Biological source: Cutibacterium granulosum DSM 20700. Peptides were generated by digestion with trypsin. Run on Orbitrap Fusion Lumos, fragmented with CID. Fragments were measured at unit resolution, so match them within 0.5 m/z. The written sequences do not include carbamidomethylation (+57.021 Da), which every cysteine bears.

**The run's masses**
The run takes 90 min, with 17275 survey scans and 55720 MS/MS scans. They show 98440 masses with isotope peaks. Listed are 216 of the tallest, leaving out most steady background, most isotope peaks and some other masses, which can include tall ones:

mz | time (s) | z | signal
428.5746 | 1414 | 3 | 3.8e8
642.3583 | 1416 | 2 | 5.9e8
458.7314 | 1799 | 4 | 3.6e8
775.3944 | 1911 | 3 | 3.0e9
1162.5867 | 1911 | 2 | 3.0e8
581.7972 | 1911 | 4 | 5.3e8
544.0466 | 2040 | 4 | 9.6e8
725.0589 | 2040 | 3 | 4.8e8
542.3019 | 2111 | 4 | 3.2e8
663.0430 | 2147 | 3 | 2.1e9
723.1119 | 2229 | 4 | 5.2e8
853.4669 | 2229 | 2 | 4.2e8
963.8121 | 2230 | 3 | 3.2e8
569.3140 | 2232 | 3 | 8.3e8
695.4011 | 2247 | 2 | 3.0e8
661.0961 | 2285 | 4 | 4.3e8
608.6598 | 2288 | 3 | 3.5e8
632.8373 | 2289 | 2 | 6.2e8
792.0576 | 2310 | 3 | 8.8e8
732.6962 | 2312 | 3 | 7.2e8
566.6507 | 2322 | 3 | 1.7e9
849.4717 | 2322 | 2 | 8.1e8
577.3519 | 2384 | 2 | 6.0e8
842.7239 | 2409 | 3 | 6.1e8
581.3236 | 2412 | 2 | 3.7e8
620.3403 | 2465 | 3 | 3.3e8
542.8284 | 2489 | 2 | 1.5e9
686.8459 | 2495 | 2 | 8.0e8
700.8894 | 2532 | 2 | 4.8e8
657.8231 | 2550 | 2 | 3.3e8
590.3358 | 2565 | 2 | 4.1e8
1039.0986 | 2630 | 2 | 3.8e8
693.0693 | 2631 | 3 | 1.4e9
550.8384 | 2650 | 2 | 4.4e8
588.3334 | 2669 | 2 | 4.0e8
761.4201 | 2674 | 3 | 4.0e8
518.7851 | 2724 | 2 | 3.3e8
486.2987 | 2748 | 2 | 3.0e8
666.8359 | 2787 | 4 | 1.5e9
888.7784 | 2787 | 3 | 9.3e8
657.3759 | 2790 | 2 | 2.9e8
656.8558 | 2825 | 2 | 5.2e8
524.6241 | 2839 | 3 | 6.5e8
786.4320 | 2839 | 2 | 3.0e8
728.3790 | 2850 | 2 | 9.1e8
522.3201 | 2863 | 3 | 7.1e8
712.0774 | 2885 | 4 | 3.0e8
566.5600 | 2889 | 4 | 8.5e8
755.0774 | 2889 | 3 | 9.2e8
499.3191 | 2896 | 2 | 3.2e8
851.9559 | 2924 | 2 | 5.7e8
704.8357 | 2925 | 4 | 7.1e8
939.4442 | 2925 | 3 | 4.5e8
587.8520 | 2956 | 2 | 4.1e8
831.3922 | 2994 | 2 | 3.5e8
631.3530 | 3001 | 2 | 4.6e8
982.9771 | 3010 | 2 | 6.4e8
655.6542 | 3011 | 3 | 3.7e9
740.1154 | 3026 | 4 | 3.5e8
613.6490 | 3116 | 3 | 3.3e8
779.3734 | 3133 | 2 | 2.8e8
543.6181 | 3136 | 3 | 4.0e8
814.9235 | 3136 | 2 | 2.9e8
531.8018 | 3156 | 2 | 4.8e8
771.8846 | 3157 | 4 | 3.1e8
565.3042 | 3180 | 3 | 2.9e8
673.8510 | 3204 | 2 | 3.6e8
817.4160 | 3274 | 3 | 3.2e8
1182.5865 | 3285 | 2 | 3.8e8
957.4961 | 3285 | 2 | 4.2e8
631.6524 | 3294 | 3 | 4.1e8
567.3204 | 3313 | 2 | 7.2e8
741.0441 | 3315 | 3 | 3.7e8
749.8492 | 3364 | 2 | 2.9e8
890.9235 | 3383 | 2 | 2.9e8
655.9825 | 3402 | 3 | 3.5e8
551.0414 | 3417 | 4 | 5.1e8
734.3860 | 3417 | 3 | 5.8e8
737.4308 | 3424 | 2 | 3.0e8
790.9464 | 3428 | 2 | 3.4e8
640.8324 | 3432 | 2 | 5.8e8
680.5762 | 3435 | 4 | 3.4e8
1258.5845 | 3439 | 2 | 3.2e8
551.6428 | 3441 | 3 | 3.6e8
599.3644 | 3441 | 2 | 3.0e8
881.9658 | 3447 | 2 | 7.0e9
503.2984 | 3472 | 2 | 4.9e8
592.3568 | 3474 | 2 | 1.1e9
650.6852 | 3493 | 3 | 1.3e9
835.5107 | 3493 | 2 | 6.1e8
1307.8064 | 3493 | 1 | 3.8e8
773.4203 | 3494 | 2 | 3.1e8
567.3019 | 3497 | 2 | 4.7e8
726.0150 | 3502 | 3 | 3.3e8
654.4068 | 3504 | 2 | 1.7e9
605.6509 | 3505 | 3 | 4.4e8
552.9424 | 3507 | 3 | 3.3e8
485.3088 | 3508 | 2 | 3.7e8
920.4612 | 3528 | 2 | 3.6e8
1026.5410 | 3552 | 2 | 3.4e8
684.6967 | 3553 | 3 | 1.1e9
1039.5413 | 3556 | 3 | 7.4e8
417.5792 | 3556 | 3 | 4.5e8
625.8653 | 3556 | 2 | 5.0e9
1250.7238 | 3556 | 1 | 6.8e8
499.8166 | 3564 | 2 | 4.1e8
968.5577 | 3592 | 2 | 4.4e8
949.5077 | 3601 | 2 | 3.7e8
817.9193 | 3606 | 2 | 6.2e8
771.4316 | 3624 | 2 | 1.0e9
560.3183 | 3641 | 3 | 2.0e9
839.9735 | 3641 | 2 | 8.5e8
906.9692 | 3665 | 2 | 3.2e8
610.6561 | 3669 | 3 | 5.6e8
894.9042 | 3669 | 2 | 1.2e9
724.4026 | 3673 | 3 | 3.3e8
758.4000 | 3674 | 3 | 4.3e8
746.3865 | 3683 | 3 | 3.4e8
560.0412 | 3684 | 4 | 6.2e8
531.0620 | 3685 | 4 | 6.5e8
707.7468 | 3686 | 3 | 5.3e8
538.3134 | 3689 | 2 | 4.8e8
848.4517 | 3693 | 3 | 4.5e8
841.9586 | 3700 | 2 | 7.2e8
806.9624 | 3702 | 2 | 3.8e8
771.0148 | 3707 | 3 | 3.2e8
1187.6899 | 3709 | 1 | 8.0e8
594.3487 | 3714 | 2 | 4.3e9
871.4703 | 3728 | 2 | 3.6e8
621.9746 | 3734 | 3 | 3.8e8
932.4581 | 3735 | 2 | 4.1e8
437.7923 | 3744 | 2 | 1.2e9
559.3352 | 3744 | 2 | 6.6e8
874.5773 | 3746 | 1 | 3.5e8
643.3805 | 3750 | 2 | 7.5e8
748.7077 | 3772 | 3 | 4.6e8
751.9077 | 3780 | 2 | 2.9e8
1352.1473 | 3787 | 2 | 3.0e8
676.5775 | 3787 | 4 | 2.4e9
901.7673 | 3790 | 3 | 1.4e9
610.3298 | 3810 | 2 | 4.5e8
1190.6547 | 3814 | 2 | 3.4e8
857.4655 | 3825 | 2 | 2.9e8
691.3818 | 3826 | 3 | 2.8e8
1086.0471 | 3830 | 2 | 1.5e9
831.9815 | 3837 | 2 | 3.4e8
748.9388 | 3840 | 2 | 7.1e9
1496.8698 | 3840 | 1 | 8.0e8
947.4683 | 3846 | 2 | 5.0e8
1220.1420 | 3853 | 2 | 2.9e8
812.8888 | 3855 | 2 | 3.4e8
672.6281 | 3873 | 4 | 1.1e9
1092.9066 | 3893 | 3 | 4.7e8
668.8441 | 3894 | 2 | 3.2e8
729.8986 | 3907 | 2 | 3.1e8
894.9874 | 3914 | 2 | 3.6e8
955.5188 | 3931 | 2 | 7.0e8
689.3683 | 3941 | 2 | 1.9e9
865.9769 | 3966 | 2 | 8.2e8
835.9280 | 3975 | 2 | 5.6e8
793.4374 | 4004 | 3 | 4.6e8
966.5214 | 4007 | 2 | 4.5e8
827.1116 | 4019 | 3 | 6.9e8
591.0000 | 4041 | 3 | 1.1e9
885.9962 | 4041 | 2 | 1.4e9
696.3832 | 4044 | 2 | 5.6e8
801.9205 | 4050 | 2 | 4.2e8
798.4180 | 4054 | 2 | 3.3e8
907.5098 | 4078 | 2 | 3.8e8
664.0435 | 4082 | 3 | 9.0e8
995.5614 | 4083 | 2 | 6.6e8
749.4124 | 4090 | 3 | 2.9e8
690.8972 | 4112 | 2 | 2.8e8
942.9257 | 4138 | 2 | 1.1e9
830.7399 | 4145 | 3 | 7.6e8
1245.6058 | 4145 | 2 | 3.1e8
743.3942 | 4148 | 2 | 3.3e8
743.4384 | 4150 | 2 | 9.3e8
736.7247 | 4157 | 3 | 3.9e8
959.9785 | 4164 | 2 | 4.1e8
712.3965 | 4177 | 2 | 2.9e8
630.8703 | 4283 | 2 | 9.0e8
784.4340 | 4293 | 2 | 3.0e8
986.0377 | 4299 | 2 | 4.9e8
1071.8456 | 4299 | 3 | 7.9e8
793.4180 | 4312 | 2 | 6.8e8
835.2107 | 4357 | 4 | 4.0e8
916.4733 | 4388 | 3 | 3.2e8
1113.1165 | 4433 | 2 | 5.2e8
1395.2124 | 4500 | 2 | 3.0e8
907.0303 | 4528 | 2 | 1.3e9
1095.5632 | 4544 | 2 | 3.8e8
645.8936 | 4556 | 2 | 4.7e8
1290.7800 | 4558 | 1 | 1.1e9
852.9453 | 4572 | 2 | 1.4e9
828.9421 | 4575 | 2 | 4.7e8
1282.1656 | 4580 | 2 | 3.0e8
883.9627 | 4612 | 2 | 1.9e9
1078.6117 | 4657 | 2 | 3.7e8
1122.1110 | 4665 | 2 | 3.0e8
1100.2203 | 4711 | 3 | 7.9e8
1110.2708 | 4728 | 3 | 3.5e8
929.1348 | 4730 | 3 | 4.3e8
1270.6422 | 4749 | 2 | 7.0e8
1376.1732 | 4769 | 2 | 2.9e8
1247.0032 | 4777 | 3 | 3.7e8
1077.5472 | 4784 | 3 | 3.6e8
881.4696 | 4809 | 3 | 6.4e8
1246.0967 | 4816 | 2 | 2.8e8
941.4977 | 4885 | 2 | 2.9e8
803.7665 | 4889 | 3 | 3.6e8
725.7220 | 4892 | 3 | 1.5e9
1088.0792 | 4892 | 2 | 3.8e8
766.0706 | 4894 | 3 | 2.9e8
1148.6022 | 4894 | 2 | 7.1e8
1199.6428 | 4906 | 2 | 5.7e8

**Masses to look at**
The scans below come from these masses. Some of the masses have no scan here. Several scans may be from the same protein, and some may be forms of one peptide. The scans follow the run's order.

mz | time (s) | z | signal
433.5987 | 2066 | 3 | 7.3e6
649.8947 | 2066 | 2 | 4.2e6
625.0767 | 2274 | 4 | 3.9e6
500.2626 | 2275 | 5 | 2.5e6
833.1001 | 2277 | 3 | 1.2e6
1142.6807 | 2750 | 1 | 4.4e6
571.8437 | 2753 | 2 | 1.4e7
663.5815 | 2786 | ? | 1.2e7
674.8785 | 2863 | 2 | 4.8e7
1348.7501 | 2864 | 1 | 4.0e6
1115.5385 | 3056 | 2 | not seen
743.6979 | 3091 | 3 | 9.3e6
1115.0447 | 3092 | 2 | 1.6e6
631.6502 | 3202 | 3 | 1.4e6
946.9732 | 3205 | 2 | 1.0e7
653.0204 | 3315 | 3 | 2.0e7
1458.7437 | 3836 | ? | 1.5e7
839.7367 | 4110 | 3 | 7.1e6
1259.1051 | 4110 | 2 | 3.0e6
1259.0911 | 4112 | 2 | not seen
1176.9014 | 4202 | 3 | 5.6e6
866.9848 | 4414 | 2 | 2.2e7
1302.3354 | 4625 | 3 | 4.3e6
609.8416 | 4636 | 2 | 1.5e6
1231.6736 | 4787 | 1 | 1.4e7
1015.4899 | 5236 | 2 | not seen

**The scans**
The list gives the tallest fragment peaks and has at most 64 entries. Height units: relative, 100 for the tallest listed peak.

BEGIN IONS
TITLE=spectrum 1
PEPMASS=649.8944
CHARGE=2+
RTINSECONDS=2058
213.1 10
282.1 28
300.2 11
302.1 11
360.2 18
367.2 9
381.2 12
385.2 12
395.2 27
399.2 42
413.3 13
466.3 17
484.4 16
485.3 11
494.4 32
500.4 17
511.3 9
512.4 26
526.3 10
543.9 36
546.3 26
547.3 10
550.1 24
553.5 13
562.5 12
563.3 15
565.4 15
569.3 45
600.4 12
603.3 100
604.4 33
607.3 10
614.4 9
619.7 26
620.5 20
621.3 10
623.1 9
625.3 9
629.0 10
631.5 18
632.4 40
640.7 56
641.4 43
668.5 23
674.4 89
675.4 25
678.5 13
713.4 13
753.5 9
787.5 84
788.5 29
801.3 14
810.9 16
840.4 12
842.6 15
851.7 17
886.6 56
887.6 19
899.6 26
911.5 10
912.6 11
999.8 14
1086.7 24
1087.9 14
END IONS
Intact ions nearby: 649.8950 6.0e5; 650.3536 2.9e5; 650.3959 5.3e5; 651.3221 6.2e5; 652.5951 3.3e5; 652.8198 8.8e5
Assignment: VLSIVLAGGEGKR - 0.99
Annotated peaks: 360.2 -> y3, 546.3 -> y5, 603.3 -> y6, 674.4 -> y7, 787.5 -> y8, 886.6 -> y9, 999.8 -> y10, 500.4 -> y10^2+, 1086.7 -> y11, 543.9 -> y11^2+, 600.4 -> y12^2+, 213.1 -> b2, 300.2 -> b3, 413.3 -> b4, 512.4 -> b5, 753.5 -> b8, 395.2 -> b4-18, 494.4 -> b5-18, 678.5 -> b7-18, 484.4 -> a5, 668.5 -> a7, 640.7 -> parent-18^2+, 547.3 -> y5 isotope, 604.4 -> y6 isotope, 675.4 -> y7 isotope, 788.5 -> y8 isotope, 887.6 -> y9 isotope, 1087.9 -> y11 isotope

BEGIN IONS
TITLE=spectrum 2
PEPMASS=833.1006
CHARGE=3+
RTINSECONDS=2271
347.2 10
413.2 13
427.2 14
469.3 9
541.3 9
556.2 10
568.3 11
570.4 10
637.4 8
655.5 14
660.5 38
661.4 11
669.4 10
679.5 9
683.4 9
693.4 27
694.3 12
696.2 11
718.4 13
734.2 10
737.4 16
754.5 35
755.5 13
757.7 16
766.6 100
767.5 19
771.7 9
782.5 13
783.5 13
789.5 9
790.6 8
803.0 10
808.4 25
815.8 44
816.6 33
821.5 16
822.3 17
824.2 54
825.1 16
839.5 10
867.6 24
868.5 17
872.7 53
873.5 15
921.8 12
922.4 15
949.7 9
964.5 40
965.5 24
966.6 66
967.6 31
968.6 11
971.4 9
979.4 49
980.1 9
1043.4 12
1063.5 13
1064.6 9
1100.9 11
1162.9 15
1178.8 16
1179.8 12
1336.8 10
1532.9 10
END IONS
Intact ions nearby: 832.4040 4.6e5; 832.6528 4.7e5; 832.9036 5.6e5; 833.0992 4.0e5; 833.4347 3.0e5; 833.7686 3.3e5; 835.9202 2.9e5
Assignment: AILDKNVIVPDGAQVGVDHEHDR - 0.99
Annotated peaks: 427.2 -> y3, 556.2 -> y4, 693.4 -> y5, 347.2 -> y5^2+, 808.4 -> y6, 964.5 -> y8, 1063.5 -> y9, 660.5 -> y12^2+, 766.6 -> y14^2+, 815.8 -> y15^2+, 872.7 -> y16^2+, 979.4 -> y18^2+, 1100.9 -> y20^2+, 734.2 -> y20^3+, 413.2 -> b4, 541.3 -> b5, 655.5 -> b6, 754.5 -> b7, 867.6 -> b8, 966.6 -> b9, 1178.8 -> b11, 637.4 -> b6-18, 949.7 -> b9-17, 694.3 -> y5 isotope, 755.5 -> b7 isotope, 868.5 -> b8 isotope, 965.5 -> y8 isotope, 967.6 -> b9 isotope, 1064.6 -> y9 isotope, 1179.8 -> b11 isotope

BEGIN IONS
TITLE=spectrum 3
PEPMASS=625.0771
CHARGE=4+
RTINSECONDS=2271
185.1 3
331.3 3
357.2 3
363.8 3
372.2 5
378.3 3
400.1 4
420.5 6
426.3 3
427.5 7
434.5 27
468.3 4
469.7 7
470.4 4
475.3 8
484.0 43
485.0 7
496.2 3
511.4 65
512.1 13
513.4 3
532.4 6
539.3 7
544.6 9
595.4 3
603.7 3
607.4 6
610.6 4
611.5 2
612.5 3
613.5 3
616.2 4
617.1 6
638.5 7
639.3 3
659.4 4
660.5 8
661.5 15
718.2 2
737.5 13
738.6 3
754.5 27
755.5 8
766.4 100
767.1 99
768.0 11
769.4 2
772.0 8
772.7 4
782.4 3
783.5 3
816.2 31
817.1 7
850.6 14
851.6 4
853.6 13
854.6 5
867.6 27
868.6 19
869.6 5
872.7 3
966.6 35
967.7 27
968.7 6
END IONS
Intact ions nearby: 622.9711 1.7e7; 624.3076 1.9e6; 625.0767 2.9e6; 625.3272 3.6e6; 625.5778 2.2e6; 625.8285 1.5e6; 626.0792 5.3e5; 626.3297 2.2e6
The same neutral mass as scan 2, in a different charge state and at about the same time. Recurring here: that scan's b7, b8, b9, y12^2+, y14^2+ and y15^2+.
Assignment: AILDKNVIVPDGAQVGVDHEHDR - 0.90
Annotated peaks: 660.5 -> y12^2+, 766.4 -> y14^2+, 511.4 -> y14^3+, 816.2 -> y15^2+, 544.6 -> y15^3+, 772.0 -> y21^3+, 185.1 -> b2, 754.5 -> b7, 867.6 -> b8, 434.5 -> b8^2+, 966.6 -> b9, 484.0 -> b9^2+, 737.5 -> b7-17, 850.6 -> b8-17, 738.6 -> b7-17 isotope, 755.5 -> b7 isotope, 851.6 -> b8-17 isotope, 868.6 -> b8 isotope, 967.7 -> b9 isotope

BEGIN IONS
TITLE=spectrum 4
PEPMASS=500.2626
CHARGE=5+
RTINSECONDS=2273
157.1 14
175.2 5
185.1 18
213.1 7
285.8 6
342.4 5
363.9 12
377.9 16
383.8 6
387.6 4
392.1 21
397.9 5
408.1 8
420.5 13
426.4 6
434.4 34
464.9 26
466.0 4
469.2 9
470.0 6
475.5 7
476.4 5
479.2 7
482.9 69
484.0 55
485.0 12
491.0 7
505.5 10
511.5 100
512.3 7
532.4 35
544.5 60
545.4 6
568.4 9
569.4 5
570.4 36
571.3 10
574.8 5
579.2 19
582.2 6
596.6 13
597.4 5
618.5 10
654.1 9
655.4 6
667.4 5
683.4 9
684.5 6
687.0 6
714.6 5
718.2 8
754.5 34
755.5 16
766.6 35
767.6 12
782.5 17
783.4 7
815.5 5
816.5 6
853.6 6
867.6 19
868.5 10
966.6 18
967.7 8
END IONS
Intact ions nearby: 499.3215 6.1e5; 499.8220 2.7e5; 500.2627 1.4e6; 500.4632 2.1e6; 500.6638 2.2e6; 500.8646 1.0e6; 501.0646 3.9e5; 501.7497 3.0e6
Same neutral mass as scan 3, at another charge and at about the same time. The peaks in common include that scan's b2, b7, b8, b8^2+, b9, y14^2+, y14^3+ and y15^3+.
Assignment: AILDKNVIVPDGAQVGVDHEHDR - 0.99
Annotated peaks: 175.2 -> y1, 482.9 -> y8^2+, 596.6 -> y10^2+, 766.6 -> y14^2+, 511.5 -> y14^3+, 544.5 -> y15^3+, 185.1 -> b2, 754.5 -> b7, 377.9 -> b7^2+, 867.6 -> b8, 434.4 -> b8^2+, 966.6 -> b9, 618.5 -> b12^2+, 654.1 -> b13^2+, 157.1 -> y1-18 or a2, 532.4 -> b10^2+ or y9^2+, 755.5 -> b7 isotope, 868.5 -> b8 isotope, 967.7 -> b9 isotope

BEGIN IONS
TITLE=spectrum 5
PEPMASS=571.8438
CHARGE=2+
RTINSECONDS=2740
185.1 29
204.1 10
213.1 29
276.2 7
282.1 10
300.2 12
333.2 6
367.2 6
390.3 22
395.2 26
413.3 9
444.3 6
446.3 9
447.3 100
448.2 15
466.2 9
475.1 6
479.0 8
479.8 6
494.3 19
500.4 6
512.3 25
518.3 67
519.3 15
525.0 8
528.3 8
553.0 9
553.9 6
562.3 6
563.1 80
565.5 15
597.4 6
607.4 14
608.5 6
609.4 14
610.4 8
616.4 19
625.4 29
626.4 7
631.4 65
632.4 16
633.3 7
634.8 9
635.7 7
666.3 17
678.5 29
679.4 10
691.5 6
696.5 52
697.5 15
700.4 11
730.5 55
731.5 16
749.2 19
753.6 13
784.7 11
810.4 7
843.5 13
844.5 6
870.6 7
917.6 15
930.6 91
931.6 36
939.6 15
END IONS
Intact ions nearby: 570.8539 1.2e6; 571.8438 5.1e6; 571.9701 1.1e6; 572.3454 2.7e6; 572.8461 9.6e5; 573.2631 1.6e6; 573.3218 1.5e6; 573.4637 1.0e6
Compared with scan 1, this peptide measures about 156.10 Da lighter. Shared peaks include scan 1's b2, b3, b4, b5 and b8. Moved by the same mass: scan 1's y3 to 204.1 (y2 here), y5 to 390.3 (y4 here), y6 to 447.3 (y5 here), y7 to 518.3 (y6 here), y8 to 631.4 (y7 here).
Assignment: VLSIVLAGGEGK - 0.99
Annotated peaks: 204.1 -> y2, 333.2 -> y3, 390.3 -> y4, 447.3 -> y5, 518.3 -> y6, 631.4 -> y7, 730.5 -> y8, 843.5 -> y9, 930.6 -> y10, 213.1 -> b2, 300.2 -> b3, 413.3 -> b4, 512.3 -> b5, 625.4 -> b6, 696.5 -> b7, 753.6 -> b8, 810.4 -> b9, 939.6 -> b10, 500.4 -> y6-18, 282.1 -> b3-18, 494.3 -> b5-18, 607.4 -> b6-18, 678.5 -> b7-18, 185.1 -> a2, 597.4 -> a6, 563.1 -> parent-18^2+, 448.2 -> y5 isotope, 519.3 -> y6 isotope, 626.4 -> b6 isotope, 632.4 -> y7 isotope, 679.4 -> b7-18 isotope, 697.5 -> b7 isotope, 731.5 -> y8 isotope, 844.5 -> y9 isotope, 931.6 -> y10 isotope

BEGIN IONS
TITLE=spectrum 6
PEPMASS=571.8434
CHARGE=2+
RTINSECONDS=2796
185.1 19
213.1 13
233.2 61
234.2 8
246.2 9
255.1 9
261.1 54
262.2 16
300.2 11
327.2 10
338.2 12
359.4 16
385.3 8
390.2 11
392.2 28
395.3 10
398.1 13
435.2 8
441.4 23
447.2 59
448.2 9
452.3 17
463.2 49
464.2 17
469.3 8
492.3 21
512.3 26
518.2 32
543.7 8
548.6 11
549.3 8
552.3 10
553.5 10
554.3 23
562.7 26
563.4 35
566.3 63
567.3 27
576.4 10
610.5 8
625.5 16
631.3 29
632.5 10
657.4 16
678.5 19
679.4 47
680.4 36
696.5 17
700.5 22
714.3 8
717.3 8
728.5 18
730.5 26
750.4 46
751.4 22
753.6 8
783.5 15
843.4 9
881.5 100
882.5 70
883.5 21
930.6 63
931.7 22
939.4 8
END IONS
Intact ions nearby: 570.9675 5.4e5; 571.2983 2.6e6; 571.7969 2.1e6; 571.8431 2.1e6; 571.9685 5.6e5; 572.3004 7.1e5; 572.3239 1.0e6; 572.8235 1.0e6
The same precursor as scan 5. The peaks in common include that scan's b10, y4, y5, y6, y7, y8, y9 and y10.
Assignment: VLSIVLAGGEGK - 0.98
Annotated peaks: 390.2 -> y4, 447.2 -> y5, 518.2 -> y6, 631.3 -> y7, 730.5 -> y8, 843.4 -> y9, 930.6 -> y10, 213.1 -> b2, 300.2 -> b3, 512.3 -> b5, 625.5 -> b6, 696.5 -> b7, 753.6 -> b8, 939.4 -> b10, 395.3 -> b4-18, 678.5 -> b7-18, 185.1 -> a2, 385.3 -> a4, 448.2 -> y5 isotope, 632.5 -> y7 isotope, 931.7 -> y10 isotope

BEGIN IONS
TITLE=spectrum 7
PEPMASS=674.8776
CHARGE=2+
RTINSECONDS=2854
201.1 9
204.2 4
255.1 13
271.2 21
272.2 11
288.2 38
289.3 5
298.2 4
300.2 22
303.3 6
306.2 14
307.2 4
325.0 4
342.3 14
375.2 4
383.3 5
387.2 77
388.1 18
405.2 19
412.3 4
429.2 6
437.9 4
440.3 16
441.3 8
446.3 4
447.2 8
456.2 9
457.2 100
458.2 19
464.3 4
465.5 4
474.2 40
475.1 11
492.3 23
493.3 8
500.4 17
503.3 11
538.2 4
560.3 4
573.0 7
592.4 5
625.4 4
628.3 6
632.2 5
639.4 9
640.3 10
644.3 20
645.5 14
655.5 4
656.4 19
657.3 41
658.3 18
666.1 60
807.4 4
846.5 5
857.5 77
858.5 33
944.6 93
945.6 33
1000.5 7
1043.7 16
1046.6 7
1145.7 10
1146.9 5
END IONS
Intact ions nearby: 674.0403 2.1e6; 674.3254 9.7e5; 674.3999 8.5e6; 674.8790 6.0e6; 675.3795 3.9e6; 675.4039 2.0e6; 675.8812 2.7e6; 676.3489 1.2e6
Assignment: GFTVSPTGVTVVGK - 0.98
Annotated peaks: 204.2 -> y2, 303.3 -> y3, 503.3 -> y5, 857.5 -> y9, 944.6 -> y10, 1043.7 -> y11, 573.0 -> y12^2+, 306.2 -> b3, 405.2 -> b4, 492.3 -> b5, 846.5 -> b9, 1046.6 -> b11, 1145.7 -> b12, 288.2 -> b3-18, 387.2 -> b4-18, 474.2 -> b5-18, 464.3 -> a5, 666.1 -> parent-18^2+, 388.1 -> b4-18 isotope, 475.1 -> b5-18 isotope, 493.3 -> b5 isotope, 858.5 -> y9 isotope, 945.6 -> y10 isotope, 1146.9 -> b12 isotope

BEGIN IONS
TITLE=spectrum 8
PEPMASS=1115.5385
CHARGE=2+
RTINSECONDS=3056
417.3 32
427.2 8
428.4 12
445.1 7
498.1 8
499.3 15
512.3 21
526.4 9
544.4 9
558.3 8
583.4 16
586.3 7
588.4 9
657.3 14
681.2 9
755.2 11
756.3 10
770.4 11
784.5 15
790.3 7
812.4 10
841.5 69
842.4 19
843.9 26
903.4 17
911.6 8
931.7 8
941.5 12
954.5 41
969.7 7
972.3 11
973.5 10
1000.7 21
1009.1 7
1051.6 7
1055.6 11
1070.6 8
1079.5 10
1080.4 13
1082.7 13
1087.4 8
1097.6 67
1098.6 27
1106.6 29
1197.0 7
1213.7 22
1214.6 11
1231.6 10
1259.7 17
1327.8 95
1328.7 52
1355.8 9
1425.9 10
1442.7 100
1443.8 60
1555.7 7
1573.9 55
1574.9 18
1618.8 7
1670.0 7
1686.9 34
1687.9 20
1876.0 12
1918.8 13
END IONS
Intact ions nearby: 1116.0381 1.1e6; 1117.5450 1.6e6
Assignment: VDESILMN(+0.98)NVCIGSNATVHR - 0.90 or VDESILMNN(+0.98)VCIGSNATVHR - 0.10
Annotated peaks, taking the likeliest candidate: 512.3 -> y4, 583.4 -> y5, 784.5 -> y7, 841.5 -> y8, 954.5 -> y9, 1213.7 -> y11, 1327.8 -> y12, 1442.7 -> y13, 1573.9 -> y14, 1686.9 -> y15, 843.9 -> y15^2+, 544.4 -> b5, 657.3 -> b6, 903.4 -> b8, 1555.7 -> y14-18, 526.4 -> b5-18, 770.4 -> b7-18, 1106.6 -> parent-18^2+, 842.4 -> y8 isotope, 1214.6 -> y11 isotope, 1328.7 -> y12 isotope, 1443.8 -> y13 isotope, 1574.9 -> y14 isotope, 1687.9 -> y15 isotope

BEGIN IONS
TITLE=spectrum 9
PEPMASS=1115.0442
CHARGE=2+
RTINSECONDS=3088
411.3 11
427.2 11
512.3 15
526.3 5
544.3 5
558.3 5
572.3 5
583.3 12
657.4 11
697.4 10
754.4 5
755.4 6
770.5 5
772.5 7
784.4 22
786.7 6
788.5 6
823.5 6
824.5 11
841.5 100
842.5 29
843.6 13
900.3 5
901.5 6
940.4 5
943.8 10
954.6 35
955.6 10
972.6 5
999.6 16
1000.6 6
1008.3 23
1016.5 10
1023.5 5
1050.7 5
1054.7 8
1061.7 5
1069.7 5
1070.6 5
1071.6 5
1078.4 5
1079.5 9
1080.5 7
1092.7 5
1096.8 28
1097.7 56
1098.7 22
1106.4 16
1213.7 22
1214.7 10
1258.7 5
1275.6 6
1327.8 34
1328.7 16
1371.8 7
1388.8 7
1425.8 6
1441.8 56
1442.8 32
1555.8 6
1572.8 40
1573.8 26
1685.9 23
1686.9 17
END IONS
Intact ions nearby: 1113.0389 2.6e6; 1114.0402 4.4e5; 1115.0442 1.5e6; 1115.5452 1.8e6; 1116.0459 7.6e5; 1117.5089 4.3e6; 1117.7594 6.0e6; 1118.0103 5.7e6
Against scan 8, the neutral mass is about 0.99 Da lighter. Shared peaks include scan 8's b6, y4, y5, y7, y8, y9, y11 and y12.
Assignment: VDESILMNNVCIGSNATVHR - 0.99
Annotated peaks: 411.3 -> y3, 512.3 -> y4, 583.3 -> y5, 697.4 -> y6, 784.4 -> y7, 841.5 -> y8, 954.6 -> y9, 1213.7 -> y11, 1327.8 -> y12, 1441.8 -> y13, 1572.8 -> y14, 1685.9 -> y15, 943.8 -> y17^2+, 1008.3 -> y18^2+, 544.3 -> b5, 657.4 -> b6, 788.5 -> b7, 1016.5 -> b9, 1275.6 -> b11, 1388.8 -> b12, 823.5 -> y8-18, 824.5 -> y8-17, 1555.8 -> y14-17, 526.3 -> b5-18, 770.5 -> b7-18, 1258.7 -> b11-17, 1371.8 -> b12-17, 1097.7 -> b10-18 or y10-17, 1106.4 -> parent-18^2+, 842.5 -> y8 isotope, 955.6 -> y9 isotope, 1214.7 -> y11 isotope, 1328.7 -> y12 isotope, 1442.8 -> y13 isotope, 1573.8 -> y14 isotope, 1686.9 -> y15 isotope

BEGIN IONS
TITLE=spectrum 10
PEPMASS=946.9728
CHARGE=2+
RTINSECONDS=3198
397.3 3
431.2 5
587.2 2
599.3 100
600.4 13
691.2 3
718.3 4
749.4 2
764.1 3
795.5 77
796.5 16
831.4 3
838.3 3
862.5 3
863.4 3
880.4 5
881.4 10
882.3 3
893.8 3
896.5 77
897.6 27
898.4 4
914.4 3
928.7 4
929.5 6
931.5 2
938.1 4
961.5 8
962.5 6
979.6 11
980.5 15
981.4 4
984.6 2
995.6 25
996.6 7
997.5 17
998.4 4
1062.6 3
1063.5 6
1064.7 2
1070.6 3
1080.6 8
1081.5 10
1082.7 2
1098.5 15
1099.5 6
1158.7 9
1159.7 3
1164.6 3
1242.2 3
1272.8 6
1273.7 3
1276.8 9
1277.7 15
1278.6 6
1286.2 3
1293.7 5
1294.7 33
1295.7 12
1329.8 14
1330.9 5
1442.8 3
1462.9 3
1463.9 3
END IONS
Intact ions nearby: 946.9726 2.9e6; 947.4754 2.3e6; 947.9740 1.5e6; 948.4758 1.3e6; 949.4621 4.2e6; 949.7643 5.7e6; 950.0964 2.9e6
Assignment: MSTMLGNYVTPVPAQQR - 0.99
Annotated peaks: 431.2 -> y3, 599.3 -> y5, 795.5 -> y7, 896.5 -> y8, 995.6 -> y9, 1158.7 -> y10, 1272.8 -> y11, 1329.8 -> y12, 1442.8 -> y13, 898.4 -> b8, 997.5 -> b9, 1098.5 -> b10, 1294.7 -> b12, 718.3 -> b7-17, 880.4 -> b8-18, 881.4 -> b8-17, 979.6 -> b9-18, 980.5 -> b9-17, 1080.6 -> b10-18, 1081.5 -> b10-17, 1276.8 -> b12-18, 1277.7 -> b12-17, 1070.6 -> a10, 938.1 -> parent-18^2+, 600.4 -> y5 isotope, 796.5 -> y7 isotope, 882.3 -> b8-17 isotope, 897.6 -> y8 isotope, 981.4 -> b9-17 isotope, 996.6 -> y9 isotope, 998.4 -> b9 isotope, 1082.7 -> b10-17 isotope, 1099.5 -> b10 isotope, 1159.7 -> y10 isotope, 1273.7 -> y11 isotope, 1278.6 -> b12-17 isotope, 1295.7 -> b12 isotope, 1330.9 -> y12 isotope

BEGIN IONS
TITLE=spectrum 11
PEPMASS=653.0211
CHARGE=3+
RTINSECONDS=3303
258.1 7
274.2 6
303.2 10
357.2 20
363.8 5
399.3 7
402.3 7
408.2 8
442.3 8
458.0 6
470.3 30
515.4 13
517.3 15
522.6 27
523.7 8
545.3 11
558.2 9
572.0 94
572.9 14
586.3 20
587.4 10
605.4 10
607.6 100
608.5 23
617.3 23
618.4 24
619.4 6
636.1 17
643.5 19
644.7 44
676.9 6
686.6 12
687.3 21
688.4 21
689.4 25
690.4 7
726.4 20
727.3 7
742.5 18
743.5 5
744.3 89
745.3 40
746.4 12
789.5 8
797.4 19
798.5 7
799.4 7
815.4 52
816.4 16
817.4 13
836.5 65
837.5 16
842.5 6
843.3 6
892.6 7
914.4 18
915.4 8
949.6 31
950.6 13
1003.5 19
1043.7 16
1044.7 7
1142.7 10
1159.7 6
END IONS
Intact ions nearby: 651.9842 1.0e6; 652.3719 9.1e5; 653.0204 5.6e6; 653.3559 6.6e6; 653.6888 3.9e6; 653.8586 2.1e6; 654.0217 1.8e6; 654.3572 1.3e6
Assignment: (+42.01)-M(+15.99)ATSHTKVLSIVLAGGEGK - 0.25 or something else - 0.75
Annotated peaks: 1043.7 -> y11, 522.6 -> y11^2+, 1142.7 -> y12, 572.0 -> y12^2+, 636.1 -> y13^2+, 686.6 -> y14^2+, 586.3 -> b5, 687.3 -> b6, 815.4 -> b7, 408.2 -> b7^2+, 914.4 -> b8, 789.5 -> y16-18^2+, 797.4 -> b7-18, 605.4 -> b11-18^2+, 558.2 -> b10^2+ or a5, 816.4 -> b7 isotope, 915.4 -> b8 isotope, 1044.7 -> y11 isotope

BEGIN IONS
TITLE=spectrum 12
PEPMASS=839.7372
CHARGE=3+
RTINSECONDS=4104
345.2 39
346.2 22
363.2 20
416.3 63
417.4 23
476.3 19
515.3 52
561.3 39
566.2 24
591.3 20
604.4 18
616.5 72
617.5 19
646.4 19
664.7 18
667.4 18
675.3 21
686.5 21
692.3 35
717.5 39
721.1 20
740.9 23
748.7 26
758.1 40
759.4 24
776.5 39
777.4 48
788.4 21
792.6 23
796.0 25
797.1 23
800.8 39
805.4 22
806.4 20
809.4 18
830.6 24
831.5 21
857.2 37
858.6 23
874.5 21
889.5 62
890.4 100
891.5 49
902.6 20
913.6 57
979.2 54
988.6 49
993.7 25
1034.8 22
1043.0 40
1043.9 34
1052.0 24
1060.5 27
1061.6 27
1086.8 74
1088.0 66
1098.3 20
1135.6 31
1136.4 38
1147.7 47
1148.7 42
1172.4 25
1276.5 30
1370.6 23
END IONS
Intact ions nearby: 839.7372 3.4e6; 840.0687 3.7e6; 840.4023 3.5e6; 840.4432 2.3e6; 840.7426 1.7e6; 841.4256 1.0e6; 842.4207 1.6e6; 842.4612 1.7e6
Assignment: MDVSQMLEAHVESGLNCTVAGIR - 0.99
Annotated peaks: 345.2 -> y3, 416.3 -> y4, 515.3 -> y5, 616.5 -> y6, 776.5 -> y7, 890.4 -> y8, 1060.5 -> y10, 1147.7 -> y11, 1276.5 -> y12, 792.6 -> y15^2+, 857.2 -> y16^2+, 913.6 -> y17^2+, 979.2 -> y18^2+, 1043.0 -> y19^2+, 1086.8 -> y20^2+, 1136.4 -> y21^2+, 561.3 -> b5, 692.3 -> b6, 1370.6 -> b12, 1172.4 -> b22^2+, 759.4 -> y7-17, 675.3 -> b6-17, 788.4 -> b7-17, 758.1 -> b14^2+ or y21^3+, 805.4 -> b7 or b15-18^2+, 417.4 -> y4 isotope, 617.5 -> y6 isotope, 891.5 -> y8 isotope, 1148.7 -> y11 isotope

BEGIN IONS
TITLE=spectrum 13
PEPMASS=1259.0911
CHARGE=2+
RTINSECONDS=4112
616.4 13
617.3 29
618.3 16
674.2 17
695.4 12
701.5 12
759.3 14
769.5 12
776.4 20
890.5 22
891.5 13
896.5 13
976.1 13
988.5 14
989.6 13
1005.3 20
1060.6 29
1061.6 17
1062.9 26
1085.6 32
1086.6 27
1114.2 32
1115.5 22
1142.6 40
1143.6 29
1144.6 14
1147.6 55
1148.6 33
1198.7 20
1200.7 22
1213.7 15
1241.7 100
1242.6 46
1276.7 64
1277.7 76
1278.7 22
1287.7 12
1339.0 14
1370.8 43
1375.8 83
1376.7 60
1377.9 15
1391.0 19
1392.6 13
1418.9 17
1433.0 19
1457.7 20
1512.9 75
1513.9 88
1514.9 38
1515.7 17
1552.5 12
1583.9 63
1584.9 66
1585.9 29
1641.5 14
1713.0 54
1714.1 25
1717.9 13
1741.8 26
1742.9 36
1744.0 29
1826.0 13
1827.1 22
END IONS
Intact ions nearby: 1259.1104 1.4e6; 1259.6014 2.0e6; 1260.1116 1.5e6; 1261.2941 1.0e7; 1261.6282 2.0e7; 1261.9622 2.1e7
The same neutral mass as scan 12, at another charge and at about the same time. Recurring here: scan 12's b12, y6, y7, y8, y10, y11 and y12.
Assignment: MDVSQMLEAHVESGLNCTVAGIR - 0.90
Annotated peaks: 616.4 -> y6, 776.4 -> y7, 890.5 -> y8, 1060.6 -> y10, 1147.6 -> y11, 1276.7 -> y12, 1375.8 -> y13, 1512.9 -> y14, 1583.9 -> y15, 1713.0 -> y16, 1826.0 -> y17, 1142.6 -> b10, 1241.7 -> b11, 1370.8 -> b12, 1457.7 -> b13, 1741.8 -> b16, 988.5 -> b9-17, 1213.7 -> a11, 891.5 -> y8 isotope, 1061.6 -> y10 isotope, 1143.6 -> b10 isotope, 1148.6 -> y11 isotope, 1242.6 -> b11 isotope, 1376.7 -> y13 isotope, 1513.9 -> y14 isotope, 1584.9 -> y15 isotope, 1714.1 -> y16 isotope

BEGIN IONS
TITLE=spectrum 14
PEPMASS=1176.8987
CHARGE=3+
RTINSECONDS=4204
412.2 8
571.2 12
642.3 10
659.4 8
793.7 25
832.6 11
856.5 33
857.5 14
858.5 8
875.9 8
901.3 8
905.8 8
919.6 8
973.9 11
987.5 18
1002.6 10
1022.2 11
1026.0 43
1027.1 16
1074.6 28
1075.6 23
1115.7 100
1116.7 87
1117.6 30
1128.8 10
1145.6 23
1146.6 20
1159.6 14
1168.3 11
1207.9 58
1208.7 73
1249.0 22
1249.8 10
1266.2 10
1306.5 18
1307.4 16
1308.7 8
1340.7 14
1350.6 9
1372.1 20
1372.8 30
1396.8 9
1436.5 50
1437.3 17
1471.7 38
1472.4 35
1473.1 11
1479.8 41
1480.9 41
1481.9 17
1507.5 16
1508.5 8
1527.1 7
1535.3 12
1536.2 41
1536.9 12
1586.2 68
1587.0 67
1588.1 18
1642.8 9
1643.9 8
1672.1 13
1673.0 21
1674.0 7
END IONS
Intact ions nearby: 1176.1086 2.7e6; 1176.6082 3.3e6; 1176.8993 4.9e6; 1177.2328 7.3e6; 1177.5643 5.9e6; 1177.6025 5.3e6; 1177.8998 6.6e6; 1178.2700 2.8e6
Assignment: INSFLEKPADPPGLPDSPEESYASMGNYIFSR - 0.90
Annotated peaks: 856.5 -> y7, 987.5 -> y8, 1074.6 -> y9, 1145.6 -> y10, 1308.7 -> y11, 875.9 -> y15^2+, 919.6 -> y16^2+, 1207.9 -> y22^2+, 832.6 -> b7, 1115.7 -> b10, 1479.8 -> b14, 857.5 -> y7 isotope, 1075.6 -> y9 isotope, 1116.7 -> b10 isotope, 1146.6 -> y10 isotope, 1480.9 -> b14 isotope

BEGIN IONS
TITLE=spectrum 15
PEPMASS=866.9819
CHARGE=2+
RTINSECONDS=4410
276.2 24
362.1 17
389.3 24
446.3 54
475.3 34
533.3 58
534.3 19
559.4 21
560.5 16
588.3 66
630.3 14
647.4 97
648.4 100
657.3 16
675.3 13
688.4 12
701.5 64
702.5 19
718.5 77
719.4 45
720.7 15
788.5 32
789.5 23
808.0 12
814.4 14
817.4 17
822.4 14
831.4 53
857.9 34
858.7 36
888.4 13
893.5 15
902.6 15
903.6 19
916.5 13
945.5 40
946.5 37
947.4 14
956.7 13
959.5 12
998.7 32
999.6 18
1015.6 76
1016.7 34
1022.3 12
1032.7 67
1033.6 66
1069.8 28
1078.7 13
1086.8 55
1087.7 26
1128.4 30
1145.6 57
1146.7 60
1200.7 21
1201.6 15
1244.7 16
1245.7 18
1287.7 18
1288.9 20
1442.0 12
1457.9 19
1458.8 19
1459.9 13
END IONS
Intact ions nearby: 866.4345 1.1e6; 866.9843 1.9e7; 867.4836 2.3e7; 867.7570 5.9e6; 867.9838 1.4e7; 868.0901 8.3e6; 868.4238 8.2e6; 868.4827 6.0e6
Assignment: LIDFVLSNLANSGLTR - 0.99
Annotated peaks: 276.2 -> y2, 389.3 -> y3, 446.3 -> y4, 533.3 -> y5, 647.4 -> y6, 718.5 -> y7, 831.4 -> y8, 945.5 -> y9, 1032.7 -> y10, 1145.6 -> y11, 1244.7 -> y12, 588.3 -> b5, 701.5 -> b6, 788.5 -> b7, 902.6 -> b8, 1015.6 -> b9, 1086.8 -> b10, 1200.7 -> b11, 1287.7 -> b12, 1457.9 -> b14, 630.3 -> y6-17, 857.9 -> parent-18^2+, 534.3 -> y5 isotope, 702.5 -> b6 isotope, 719.4 -> y7 isotope, 1016.7 -> b9 isotope, 1087.7 -> b10 isotope, 1201.6 -> b11 isotope, 1458.8 -> b14 isotope

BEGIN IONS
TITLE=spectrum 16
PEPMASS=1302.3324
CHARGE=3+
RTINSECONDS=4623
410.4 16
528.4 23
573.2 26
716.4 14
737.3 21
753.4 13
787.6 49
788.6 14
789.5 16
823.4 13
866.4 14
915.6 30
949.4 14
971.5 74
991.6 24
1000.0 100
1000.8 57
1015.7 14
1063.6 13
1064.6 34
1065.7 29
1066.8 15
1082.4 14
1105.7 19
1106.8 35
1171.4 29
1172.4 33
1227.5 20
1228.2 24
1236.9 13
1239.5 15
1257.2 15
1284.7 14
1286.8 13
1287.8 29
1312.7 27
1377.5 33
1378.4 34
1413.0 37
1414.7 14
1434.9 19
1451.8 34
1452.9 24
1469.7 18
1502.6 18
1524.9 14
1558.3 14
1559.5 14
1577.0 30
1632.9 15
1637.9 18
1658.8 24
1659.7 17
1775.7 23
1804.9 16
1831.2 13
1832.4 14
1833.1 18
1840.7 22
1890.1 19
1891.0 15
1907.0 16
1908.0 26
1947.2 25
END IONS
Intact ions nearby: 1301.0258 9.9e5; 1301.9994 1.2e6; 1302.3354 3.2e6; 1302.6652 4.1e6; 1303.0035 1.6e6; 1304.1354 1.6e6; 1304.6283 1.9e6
Assignment: QINAYYSQLAEGLLENVGPLVETDN(+0.98)QEKPLSIAMR - 0.65 or QINAYYSQLAEGLLENVGPLVETDNQ(+0.98)EKPLSIAMR - 0.25
Annotated peaks, taking the likeliest candidate: 787.6 -> y7, 915.6 -> y8, 1172.4 -> y10, 1287.8 -> y11, 1632.9 -> y14, 971.5 -> y17^2+, 1000.0 -> y18^2+, 1106.8 -> y20^2+, 1171.4 -> y21^2+, 1312.7 -> y24^2+, 1377.5 -> y25^2+, 1413.0 -> y26^2+, 1469.7 -> y27^2+, 1577.0 -> y29^2+, 1658.8 -> y30^2+, 1775.7 -> y32^2+, 753.4 -> b6, 1451.8 -> b13, 1907.0 -> b17, 823.4 -> b7-17, 1063.6 -> b9-18, 1064.6 -> b9-17, 788.6 -> y7 isotope, 1065.7 -> b9-17 isotope, 1452.9 -> b13 isotope

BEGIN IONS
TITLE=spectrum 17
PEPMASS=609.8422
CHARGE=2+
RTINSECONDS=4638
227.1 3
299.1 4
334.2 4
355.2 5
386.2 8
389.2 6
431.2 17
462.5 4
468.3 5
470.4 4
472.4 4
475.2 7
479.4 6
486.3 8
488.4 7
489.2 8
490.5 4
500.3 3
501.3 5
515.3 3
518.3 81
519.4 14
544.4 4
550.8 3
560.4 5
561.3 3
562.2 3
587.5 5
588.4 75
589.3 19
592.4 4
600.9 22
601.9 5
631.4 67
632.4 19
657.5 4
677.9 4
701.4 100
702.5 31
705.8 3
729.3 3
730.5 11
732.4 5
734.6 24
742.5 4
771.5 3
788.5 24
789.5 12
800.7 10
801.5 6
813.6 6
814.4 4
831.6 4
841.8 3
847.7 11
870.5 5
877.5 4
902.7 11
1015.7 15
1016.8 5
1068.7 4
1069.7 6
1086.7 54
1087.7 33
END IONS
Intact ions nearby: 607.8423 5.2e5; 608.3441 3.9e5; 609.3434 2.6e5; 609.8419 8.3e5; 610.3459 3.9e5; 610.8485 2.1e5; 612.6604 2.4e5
Relative to scan 15, the neutral mass is about 514.28 Da lighter. Recurring here: scan 15's b5, b6, b7, b8, b9 and b10. Moved by the same mass: that scan's y9 to 431.2 (y4 here), y10 to 518.3 (y5 here), y11 to 631.4 (y6 here), y12 to 730.5 (y7 here).
Assignment: LIDFVLSNLAN - 0.99
Annotated peaks: 431.2 -> y4, 518.3 -> y5, 631.4 -> y6, 730.5 -> y7, 877.5 -> y8, 227.1 -> b2, 489.2 -> b4, 588.4 -> b5, 701.4 -> b6, 788.5 -> b7, 902.7 -> b8, 1015.7 -> b9, 1086.7 -> b10, 299.1 -> y3-18, 500.3 -> y5-18, 501.3 -> y5-17, 1068.7 -> b10-18, 1069.7 -> b10-17, 560.4 -> a5, 600.9 -> parent-18^2+, 519.4 -> y5 isotope, 589.3 -> b5 isotope, 632.4 -> y6 isotope, 702.5 -> b6 isotope, 789.5 -> b7 isotope, 1016.8 -> b9 isotope, 1087.7 -> b10 isotope

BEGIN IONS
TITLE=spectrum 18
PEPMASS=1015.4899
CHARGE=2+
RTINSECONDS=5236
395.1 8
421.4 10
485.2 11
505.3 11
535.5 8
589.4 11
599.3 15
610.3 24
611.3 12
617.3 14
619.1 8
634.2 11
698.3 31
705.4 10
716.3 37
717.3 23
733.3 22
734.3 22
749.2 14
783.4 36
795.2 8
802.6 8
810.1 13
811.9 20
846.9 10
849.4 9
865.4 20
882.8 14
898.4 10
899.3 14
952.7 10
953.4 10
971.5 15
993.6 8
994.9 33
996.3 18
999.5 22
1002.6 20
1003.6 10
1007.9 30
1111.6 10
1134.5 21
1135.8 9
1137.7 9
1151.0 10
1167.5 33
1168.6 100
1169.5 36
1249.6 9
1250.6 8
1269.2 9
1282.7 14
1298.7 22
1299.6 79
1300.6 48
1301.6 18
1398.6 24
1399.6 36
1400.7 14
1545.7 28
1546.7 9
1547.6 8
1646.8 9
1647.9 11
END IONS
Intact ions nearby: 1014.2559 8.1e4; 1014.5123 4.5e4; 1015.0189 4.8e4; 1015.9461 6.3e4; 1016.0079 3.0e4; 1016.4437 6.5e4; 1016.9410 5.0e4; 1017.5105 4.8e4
Assignment: no peptide assigned

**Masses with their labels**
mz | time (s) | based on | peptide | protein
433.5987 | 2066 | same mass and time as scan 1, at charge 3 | VLSIVLAGGEGKR | glgC
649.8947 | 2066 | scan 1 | VLSIVLAGGEGKR | glgC
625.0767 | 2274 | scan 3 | AILDKNVIVPDGAQVGVDHEHDR | glgC
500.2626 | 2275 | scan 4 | AILDKNVIVPDGAQVGVDHEHDR | glgC
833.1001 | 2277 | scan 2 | AILDKNVIVPDGAQVGVDHEHDR | glgC
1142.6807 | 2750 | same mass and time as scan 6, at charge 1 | VLSIVLAGGEGK | glgC
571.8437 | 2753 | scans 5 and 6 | VLSIVLAGGEGK | glgC
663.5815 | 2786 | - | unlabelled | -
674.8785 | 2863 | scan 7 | GFTVSPTGVTVVGK | glgC
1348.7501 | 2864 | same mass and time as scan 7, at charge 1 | GFTVSPTGVTVVGK | glgC
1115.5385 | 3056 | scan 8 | VDESILMN(+0.98)NVCIGSNATVHR (site uncertain) | glgC
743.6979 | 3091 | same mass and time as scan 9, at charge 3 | VDESILMNNVCIGSNATVHR | glgC
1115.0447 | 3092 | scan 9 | VDESILMNNVCIGSNATVHR | glgC
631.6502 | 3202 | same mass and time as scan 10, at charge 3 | MSTMLGNYVTPVPAQQR | glgC
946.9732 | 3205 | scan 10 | MSTMLGNYVTPVPAQQR | glgC
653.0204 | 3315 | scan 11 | (+42.01)-M(+15.99)ATSHTKVLSIVLAGGEGK (only a guess) | glgC, if the peptide is right
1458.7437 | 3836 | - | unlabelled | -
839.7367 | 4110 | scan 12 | MDVSQMLEAHVESGLNCTVAGIR | glgC
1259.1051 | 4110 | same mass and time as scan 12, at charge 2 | MDVSQMLEAHVESGLNCTVAGIR | glgC
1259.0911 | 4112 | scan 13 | MDVSQMLEAHVESGLNCTVAGIR | glgC
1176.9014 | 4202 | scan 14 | INSFLEKPADPPGLPDSPEESYASMGNYIFSR | glgC
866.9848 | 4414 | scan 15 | LIDFVLSNLANSGLTR | glgC
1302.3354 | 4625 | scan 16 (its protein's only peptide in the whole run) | QINAYYSQLAEGLLENVGPLVETDN(+0.98)QEKPLSIAMR (site uncertain) | rpoZ (rests on one peptide)
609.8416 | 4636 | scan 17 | LIDFVLSNLAN | glgC
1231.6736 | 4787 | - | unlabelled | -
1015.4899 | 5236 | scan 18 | unlabelled | -

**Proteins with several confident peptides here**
- Scans 1, 2, 3, 4, 5, 6, 7, 8, 9, 10, 12, 13, 14, 15 and 17: 10 peptides of Glucose-1-phosphate adenylyltransferase (glgC, U1GBX8). These scans cover residues 8-20, 41-56, 78-94, 133-155, 175-206, 344-386 and 389-402 of its 408 residues. Scan 11 may belong here too.